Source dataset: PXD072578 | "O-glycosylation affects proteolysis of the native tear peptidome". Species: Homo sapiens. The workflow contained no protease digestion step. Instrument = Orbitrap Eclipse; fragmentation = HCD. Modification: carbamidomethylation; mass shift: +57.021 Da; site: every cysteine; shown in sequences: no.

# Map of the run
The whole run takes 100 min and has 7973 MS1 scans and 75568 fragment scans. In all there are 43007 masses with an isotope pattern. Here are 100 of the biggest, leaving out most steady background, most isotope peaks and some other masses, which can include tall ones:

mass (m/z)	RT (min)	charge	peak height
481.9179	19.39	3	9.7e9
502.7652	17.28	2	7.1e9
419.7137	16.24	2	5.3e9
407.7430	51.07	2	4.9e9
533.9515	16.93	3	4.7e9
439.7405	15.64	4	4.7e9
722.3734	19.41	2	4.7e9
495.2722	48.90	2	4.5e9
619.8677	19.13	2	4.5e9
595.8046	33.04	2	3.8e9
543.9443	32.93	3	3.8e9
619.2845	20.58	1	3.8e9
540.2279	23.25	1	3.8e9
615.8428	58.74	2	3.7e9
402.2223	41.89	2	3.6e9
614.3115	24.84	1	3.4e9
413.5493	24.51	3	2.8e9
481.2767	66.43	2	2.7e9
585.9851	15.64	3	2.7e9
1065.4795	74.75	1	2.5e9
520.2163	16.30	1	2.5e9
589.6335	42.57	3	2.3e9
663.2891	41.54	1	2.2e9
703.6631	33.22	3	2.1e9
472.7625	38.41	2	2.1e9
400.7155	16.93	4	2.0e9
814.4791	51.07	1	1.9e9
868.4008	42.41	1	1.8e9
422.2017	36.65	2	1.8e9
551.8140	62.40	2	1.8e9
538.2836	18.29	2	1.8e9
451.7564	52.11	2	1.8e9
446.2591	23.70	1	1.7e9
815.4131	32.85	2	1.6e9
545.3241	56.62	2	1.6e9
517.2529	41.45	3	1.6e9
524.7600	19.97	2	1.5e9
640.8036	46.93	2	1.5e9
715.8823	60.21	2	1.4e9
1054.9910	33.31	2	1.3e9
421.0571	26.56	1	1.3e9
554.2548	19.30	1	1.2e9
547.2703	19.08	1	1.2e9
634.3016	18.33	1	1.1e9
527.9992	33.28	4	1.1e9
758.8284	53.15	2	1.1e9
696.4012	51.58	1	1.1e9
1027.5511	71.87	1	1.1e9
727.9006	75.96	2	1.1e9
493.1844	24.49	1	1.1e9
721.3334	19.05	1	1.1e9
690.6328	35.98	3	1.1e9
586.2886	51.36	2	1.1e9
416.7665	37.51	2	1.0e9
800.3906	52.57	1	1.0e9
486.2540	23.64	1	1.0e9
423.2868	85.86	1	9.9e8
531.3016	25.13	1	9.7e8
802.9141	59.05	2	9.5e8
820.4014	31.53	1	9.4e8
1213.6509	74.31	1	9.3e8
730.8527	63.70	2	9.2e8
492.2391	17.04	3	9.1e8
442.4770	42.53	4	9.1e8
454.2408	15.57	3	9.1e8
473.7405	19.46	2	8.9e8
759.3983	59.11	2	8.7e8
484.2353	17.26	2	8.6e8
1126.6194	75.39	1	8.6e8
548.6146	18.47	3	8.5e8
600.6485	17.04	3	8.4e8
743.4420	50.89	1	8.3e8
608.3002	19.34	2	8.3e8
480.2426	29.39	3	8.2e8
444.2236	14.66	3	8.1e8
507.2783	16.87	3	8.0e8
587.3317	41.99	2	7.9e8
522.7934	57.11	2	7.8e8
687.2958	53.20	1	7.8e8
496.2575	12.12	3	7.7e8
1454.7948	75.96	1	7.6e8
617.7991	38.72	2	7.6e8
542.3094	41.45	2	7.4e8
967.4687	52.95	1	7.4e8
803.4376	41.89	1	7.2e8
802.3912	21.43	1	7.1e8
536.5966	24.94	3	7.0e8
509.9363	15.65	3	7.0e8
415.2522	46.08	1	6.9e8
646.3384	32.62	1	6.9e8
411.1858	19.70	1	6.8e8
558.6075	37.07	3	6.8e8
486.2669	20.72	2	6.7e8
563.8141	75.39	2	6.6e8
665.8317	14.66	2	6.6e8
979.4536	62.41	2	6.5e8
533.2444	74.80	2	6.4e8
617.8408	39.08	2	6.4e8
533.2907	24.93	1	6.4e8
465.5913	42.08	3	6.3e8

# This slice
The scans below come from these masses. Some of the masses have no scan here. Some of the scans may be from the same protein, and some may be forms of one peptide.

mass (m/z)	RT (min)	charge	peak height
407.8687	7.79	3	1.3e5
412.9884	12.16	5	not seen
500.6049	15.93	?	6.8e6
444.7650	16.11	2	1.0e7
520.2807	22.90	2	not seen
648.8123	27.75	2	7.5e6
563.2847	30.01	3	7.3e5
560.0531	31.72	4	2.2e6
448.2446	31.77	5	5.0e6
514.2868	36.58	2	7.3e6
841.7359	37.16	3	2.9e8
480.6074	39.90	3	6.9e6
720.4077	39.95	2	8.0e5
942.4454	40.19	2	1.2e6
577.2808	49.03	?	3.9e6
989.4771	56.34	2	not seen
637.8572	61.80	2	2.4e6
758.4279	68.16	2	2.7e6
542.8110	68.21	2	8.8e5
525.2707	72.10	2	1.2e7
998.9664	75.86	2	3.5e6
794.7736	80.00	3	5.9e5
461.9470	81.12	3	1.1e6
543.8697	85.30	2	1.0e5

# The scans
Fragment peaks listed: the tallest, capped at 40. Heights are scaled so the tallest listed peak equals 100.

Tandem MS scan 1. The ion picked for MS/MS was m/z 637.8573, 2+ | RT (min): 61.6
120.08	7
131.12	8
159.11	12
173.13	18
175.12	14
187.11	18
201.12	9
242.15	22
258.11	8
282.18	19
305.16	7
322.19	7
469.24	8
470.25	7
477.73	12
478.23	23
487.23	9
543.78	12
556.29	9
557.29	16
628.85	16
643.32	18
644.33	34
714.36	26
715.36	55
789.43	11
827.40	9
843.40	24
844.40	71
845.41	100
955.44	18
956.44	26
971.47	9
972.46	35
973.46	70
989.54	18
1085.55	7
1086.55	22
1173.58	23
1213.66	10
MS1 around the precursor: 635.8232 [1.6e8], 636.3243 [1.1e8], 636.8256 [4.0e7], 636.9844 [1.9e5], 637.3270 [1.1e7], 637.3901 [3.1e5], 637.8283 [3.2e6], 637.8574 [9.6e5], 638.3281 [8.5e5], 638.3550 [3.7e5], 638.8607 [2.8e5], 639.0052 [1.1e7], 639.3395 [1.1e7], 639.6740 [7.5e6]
Likeliest peptide: no confident match

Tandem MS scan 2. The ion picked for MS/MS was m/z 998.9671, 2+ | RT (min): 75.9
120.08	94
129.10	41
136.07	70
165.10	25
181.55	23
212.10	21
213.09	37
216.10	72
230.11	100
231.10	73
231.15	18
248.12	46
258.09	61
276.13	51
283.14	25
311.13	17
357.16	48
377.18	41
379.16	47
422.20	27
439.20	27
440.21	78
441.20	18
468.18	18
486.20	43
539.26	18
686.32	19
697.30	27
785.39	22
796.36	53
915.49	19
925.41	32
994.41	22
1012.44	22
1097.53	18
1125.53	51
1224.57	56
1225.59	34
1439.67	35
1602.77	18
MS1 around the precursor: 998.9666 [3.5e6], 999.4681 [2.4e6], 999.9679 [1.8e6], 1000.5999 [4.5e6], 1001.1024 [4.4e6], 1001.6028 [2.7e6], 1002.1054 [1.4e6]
Likeliest peptide: [-17.0265]-QAKEPCVESLVSQYFQT
Match probability: 0.99
Peak assignments: y2 (248.12); y5 (686.32); b4 (440.21); b6 (697.30); b7 (796.36); b8 (925.41); b9 (1012.44); b10 (1125.53); b11 (1224.57); b13 (1439.67); b14 (1602.77); y2-H2O (230.11); y2-NH3 (231.10); y3-H2O (377.18); b4-H2O (422.20); a10 (1097.53); SQ internal (216.10); PC internal (258.09); FQ internal (276.13); PCV internal (357.16); SQY internal (379.16); QYF internal (439.20); EPCV internal (486.20); Imm-F (120.08); Imm-Y (136.07)

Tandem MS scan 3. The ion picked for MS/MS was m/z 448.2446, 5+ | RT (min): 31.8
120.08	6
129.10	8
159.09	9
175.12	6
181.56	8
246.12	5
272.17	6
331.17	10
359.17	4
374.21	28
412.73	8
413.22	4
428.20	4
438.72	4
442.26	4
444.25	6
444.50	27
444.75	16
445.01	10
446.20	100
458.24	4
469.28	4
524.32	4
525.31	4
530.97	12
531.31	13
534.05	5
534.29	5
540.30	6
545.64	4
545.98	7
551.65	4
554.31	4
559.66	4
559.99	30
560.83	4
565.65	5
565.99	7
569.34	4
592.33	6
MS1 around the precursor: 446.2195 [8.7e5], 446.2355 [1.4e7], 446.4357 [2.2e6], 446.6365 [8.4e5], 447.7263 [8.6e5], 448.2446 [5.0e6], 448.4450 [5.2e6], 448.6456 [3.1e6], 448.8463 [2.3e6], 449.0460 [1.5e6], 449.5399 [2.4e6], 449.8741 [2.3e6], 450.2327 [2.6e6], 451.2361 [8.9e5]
Likeliest peptide: SSRDPSWRQPERTILRPR
Match probability: 0.90
Peak assignments: y1 (175.12); y2 (272.17); y9(2+) (569.34); y13(3+) (565.65); b3 (331.17); b4 (446.20); y4-NH3 (524.32); y9-NH3(2+) (560.83); b4-H2O (428.20); SRD internal (359.17); Imm-W (159.09); y13(3+)+i (565.99)

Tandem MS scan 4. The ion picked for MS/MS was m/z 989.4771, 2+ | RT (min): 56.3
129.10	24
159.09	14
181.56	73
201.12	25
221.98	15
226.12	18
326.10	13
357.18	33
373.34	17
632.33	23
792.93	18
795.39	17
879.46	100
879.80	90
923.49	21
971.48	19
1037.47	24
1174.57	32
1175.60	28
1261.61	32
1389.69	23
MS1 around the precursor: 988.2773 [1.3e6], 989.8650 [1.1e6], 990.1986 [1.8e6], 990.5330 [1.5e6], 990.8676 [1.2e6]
Likeliest peptide: no reliable match

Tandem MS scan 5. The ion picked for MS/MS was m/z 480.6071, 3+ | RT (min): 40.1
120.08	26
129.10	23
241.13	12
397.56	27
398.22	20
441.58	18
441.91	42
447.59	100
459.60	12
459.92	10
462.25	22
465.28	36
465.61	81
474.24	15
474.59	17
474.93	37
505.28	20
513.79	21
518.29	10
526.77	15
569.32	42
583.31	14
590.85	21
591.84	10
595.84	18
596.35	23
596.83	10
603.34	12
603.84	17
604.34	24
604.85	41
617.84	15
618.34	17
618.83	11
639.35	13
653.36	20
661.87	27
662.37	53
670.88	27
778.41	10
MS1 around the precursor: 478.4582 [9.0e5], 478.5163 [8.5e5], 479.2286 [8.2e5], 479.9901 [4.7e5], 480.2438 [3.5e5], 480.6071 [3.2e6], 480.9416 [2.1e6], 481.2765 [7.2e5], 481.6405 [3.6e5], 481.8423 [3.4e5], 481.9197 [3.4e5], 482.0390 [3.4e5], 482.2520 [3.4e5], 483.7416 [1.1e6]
Likeliest peptide: TRFFSRITKANV
Match probability: 0.99
Peak assignments: y10(2+) (591.84); b8(2+) (505.28); b10(2+) (604.85); b11(2+) (661.87); b2-NH3 (241.13); b6-NH3 (778.41); b10-H2O(2+) (595.84); b11-NH3(2+) (653.36); prec-NH3(3+) (474.93); Imm-F (120.08); b10-H2O(2+)+i (596.35)

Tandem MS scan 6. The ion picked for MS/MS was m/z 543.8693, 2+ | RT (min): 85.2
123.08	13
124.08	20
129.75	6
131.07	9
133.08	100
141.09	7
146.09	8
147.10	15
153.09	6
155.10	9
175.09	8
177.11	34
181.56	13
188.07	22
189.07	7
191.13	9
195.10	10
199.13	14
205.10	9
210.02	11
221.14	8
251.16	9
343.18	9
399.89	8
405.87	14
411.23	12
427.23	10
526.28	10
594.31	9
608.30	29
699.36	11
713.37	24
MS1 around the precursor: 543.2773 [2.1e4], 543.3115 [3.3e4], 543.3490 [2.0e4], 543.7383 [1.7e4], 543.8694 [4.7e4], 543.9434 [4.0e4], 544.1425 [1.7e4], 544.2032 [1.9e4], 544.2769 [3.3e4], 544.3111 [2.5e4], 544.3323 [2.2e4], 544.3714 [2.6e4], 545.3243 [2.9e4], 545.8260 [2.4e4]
Likeliest peptide: unidentified

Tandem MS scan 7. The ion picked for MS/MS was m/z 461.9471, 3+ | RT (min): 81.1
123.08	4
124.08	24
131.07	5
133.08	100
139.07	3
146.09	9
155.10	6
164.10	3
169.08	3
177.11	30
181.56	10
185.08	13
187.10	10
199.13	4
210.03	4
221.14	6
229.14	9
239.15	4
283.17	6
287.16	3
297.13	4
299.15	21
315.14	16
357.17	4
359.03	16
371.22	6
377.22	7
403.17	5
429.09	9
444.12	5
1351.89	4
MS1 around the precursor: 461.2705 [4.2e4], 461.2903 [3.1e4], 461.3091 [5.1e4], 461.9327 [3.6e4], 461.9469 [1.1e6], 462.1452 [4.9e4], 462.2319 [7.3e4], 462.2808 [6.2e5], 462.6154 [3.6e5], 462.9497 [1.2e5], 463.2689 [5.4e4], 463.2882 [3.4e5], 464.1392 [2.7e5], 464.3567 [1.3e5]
Likeliest peptide: no reliable match

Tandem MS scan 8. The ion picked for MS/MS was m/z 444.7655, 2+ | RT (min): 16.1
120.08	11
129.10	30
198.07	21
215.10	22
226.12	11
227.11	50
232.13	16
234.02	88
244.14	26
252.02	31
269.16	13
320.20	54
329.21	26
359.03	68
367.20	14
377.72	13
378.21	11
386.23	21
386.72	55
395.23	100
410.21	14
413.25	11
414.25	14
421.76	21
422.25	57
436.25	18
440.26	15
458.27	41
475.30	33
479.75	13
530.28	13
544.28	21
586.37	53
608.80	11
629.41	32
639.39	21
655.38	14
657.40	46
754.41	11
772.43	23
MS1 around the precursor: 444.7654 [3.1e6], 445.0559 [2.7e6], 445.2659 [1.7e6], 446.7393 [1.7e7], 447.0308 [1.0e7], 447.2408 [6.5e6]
Likeliest peptide: SRITKANV
Match probability: 0.85
Peak assignments: y2 (232.13); b2 (244.14); b4 (458.27); b5 (586.37); b6 (657.40); b6(2+) (329.21); b7(2+) (386.23); y2-NH3 (215.10); b2-NH3 (227.11); b4-H2O (440.26); b6-H2O (639.39); b6-H2O(2+) (320.20); b7-NH3 (754.41); b7-NH3(2+) (377.72); a6 (629.41); prec-NH3(2+) (436.25)

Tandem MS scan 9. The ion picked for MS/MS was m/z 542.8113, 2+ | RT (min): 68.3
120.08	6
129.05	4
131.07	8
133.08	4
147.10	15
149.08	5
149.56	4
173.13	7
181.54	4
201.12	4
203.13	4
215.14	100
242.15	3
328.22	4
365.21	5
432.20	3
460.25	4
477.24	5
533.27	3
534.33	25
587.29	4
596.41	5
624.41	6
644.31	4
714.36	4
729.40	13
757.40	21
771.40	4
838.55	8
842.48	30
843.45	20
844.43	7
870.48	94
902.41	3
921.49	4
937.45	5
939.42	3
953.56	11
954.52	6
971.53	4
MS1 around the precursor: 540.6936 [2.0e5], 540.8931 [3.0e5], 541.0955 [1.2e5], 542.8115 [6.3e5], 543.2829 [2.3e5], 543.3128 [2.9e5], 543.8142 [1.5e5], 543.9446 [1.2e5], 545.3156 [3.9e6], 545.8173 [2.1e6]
Likeliest peptide: MDALRGLLPV
Match probability: 0.99
Peak assignments: y2 (215.14); y3 (328.22); y8 (838.55); y9 (953.56); b5 (587.29); b6 (644.31); b7 (757.40); b8 (870.48); a7 (729.40); a8 (842.48)

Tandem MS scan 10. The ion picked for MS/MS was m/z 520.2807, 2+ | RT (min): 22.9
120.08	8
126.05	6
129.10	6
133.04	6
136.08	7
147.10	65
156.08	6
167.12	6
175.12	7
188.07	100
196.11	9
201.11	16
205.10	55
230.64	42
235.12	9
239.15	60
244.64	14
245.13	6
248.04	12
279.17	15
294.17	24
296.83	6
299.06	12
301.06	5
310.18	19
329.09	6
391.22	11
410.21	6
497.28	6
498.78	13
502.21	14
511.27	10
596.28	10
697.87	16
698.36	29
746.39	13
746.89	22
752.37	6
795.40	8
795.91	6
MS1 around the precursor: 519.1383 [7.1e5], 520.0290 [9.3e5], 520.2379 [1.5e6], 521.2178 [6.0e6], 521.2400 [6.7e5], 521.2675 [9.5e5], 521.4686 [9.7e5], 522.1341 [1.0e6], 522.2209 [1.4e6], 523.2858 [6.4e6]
Likeliest peptide: unidentified

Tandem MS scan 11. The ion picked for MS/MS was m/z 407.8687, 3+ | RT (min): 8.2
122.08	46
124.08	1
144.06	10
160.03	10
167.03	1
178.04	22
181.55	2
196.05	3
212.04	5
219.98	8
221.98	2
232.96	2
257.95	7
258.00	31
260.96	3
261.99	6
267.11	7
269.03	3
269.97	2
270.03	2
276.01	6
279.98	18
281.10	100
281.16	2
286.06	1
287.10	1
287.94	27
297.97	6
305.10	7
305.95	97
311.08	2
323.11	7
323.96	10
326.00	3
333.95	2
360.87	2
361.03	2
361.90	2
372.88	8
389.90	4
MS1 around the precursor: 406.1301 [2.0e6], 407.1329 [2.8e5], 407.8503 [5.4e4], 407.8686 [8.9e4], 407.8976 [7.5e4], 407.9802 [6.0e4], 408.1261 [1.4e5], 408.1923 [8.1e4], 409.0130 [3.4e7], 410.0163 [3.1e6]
Likeliest peptide: no confident match

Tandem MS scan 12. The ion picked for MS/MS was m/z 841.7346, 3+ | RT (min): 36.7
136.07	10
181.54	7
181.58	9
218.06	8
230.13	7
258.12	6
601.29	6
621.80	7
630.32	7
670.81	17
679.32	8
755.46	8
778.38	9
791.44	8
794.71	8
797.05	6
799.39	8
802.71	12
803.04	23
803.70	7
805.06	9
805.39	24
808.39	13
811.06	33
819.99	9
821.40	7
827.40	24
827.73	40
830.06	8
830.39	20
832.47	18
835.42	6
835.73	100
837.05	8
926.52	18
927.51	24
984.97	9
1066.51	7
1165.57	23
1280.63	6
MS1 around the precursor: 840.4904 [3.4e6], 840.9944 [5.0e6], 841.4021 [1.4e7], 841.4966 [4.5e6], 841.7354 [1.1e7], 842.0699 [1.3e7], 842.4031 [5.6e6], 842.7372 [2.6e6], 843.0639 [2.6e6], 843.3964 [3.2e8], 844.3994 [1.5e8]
Likeliest peptide: none found

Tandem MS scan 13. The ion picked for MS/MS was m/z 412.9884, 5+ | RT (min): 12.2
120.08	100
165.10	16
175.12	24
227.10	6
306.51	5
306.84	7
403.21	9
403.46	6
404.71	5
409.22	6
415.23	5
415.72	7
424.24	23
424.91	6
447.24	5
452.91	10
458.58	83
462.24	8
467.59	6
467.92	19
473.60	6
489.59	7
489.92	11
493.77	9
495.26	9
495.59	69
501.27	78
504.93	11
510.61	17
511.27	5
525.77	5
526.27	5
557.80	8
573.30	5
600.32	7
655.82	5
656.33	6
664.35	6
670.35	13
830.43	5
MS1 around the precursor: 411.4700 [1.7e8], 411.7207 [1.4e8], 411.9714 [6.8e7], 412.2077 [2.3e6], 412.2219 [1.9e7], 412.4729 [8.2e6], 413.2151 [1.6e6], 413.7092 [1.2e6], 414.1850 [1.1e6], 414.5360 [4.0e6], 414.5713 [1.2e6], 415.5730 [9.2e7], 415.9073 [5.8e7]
Likeliest peptide: CSCLCDPAGPLPSPATTTR
Match probability: 0.60
Peak assignments: y1 (175.12); y8 (830.43); y8(2+) (415.72)

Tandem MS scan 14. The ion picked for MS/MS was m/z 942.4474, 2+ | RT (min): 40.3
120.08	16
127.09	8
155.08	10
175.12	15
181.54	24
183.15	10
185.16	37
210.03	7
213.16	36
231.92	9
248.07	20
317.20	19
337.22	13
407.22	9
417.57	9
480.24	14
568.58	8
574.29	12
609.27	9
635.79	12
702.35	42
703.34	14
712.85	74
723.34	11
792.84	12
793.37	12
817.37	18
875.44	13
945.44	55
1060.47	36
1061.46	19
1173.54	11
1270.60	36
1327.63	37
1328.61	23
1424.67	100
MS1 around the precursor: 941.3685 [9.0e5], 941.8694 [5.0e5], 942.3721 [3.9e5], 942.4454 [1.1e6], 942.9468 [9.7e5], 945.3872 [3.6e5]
Likeliest peptide: LVSCPGPLDQDQQEAAR
Match probability: 0.99
Peak assignments: y1 (175.12); y5 (574.29); y6 (702.35); y7 (817.37); y8 (945.44); y9 (1060.47); y10 (1173.54); y11 (1270.60); y12 (1327.63); y13 (1424.67); y13(2+) (712.85); y14(2+) (792.84); b2 (213.16); a2 (185.16); PG-CO internal (127.09); PG internal (155.08); SC internal (248.07)

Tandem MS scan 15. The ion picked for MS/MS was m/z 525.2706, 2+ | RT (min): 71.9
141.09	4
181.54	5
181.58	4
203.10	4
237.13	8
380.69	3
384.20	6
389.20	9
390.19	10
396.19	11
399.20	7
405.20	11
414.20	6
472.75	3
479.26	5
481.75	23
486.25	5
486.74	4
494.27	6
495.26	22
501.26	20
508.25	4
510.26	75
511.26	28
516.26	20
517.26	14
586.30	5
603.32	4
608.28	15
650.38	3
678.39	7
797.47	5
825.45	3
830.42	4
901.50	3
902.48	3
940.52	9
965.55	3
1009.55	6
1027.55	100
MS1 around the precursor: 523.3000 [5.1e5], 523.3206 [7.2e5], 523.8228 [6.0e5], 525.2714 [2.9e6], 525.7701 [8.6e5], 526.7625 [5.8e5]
Likeliest peptide: no confident match

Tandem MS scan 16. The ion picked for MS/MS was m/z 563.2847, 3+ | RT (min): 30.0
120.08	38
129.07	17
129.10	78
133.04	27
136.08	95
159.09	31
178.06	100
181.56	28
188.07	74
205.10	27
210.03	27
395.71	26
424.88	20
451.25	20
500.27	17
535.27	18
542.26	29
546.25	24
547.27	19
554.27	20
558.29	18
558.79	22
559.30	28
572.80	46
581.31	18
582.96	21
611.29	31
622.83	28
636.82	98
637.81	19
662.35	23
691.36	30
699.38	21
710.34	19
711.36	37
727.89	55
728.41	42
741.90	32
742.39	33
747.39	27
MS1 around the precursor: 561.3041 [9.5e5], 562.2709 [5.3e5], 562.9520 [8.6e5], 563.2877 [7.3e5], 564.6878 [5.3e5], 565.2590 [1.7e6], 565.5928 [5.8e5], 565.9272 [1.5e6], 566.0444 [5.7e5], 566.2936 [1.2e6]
Likeliest peptide: no confident match

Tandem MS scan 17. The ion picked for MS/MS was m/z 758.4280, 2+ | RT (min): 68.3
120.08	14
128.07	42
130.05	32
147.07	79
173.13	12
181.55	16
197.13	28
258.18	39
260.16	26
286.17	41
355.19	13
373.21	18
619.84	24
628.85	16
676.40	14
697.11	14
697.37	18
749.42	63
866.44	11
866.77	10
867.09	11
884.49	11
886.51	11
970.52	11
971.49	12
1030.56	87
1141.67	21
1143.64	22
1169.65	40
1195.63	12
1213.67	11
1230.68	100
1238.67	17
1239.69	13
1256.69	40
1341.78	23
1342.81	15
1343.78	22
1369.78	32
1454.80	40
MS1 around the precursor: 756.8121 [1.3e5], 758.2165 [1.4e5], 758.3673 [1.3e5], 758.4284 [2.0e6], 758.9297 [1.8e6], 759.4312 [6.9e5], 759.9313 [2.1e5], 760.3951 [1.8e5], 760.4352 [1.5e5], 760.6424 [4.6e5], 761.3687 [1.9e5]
Likeliest peptide: TALSEKQKRVVEQ
Match probability: 0.99
Peak assignments: y1 (147.07); y9 (1143.64); y10 (1230.68); y11 (1343.78); b3 (286.17); b4 (373.21); b8 (886.51); b10 (1141.67); b12 (1369.78); y1-NH3 (130.05); y10-NH3 (1213.67); b4-H2O (355.19); b12-H2O(2+) (676.40); a3 (258.18); a12 (1341.78); prec-H2O(2+) (749.42)

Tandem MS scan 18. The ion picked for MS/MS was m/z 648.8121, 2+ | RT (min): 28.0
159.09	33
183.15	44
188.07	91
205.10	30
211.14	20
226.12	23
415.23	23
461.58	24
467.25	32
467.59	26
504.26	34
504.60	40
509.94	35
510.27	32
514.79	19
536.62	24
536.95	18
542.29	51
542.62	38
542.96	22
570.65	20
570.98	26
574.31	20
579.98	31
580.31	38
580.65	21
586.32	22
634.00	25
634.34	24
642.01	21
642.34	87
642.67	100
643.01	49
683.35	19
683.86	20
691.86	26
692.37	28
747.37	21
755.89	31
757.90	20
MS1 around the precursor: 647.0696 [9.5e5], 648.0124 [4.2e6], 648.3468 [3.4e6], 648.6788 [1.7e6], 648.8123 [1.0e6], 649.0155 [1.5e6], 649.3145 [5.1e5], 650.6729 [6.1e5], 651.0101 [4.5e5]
Likeliest peptide: unidentified

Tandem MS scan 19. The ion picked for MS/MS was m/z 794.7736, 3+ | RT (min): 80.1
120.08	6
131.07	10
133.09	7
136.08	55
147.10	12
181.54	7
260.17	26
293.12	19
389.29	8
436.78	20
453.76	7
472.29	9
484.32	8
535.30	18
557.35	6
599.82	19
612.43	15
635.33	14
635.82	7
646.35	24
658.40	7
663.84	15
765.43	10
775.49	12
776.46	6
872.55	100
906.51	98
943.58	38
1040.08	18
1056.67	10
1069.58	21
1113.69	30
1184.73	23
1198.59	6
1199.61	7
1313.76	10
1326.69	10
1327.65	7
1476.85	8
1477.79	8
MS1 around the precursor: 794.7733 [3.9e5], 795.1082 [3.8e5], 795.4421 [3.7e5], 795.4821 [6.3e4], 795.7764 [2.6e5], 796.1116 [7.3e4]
Likeliest peptide: IPTSRLKFLKEAGHGTQKEEI
Match probability: 0.60
Peak assignments: y5 (646.35); y11 (1198.59); y12 (1326.69); y12(2+) (663.84); b8 (943.58); b8(2+) (472.29); b9 (1056.67); Imm-F (120.08)

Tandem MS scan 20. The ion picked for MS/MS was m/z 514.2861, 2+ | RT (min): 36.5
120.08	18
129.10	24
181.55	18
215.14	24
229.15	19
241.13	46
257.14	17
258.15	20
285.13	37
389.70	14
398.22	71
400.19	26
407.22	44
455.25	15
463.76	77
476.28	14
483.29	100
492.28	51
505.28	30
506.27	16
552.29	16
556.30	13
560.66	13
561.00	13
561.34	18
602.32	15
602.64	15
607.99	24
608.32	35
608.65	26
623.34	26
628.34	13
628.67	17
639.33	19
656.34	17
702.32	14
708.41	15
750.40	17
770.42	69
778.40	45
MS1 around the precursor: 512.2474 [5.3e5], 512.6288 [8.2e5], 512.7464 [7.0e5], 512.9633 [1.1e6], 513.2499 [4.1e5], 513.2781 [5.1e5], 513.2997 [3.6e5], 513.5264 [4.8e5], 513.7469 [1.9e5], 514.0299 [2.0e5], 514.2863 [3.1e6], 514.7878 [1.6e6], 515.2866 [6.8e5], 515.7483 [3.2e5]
Likeliest peptide: TRFFSRIT
Match probability: 0.98
Peak assignments: y4 (476.28); y5 (623.34); y6 (770.42); y7(2+) (463.76); b2 (258.15); b4 (552.29); b5 (639.33); b6(2+) (398.22); y2-H2O (215.14); y7-NH3(2+) (455.25); b2-NH3 (241.13); b6-NH3 (778.40); b6-NH3(2+) (389.70); prec-H2O(2+) (505.28); Imm-F (120.08)

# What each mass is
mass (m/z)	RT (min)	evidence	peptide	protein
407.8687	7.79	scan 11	unlabelled	-
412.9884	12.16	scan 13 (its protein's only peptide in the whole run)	CSCLCDPAGPLPSPATTTR (uncertain)	PTCRA, if the peptide is right (rests on one peptide)
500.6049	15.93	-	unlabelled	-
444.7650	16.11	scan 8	SRITKANV	MSLN
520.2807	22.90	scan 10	unlabelled	-
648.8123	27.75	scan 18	unlabelled	-
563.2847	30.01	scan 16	unlabelled	-
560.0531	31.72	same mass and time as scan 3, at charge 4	SSRDPSWRQPERTILRPR	MSLN
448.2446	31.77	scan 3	SSRDPSWRQPERTILRPR	MSLN
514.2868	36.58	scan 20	TRFFSRIT	MSLN
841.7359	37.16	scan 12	unlabelled	-
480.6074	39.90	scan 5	TRFFSRITKANV	MSLN
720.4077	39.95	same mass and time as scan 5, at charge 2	TRFFSRITKANV	MSLN
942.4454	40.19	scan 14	LVSCPGPLDQDQQEAAR	MSLN
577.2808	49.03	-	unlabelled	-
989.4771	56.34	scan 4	unlabelled	-
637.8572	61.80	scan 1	unlabelled	-
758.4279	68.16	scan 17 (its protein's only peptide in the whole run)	TALSEKQKRVVEQ	PHF21A (rests on one peptide)
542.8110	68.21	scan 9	MDALRGLLPV	MSLN
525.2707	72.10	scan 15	unlabelled	-
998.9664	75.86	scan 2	[-17.0265]-QAKEPCVESLVSQYFQT	APOA2
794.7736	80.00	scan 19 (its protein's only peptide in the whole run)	IPTSRLKFLKEAGHGTQKEEI (uncertain)	ATP2B1, if the peptide is right (rests on one peptide)
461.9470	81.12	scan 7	unlabelled	-
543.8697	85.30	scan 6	unlabelled	-

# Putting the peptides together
- Scans 3, 5, 8, 9, 14 and 20: 6 peptides of Mesothelin (MSLN, Q13421). These scans cover residues 138-149, 208-224, 245-254 and 275-292 of its 630 residues.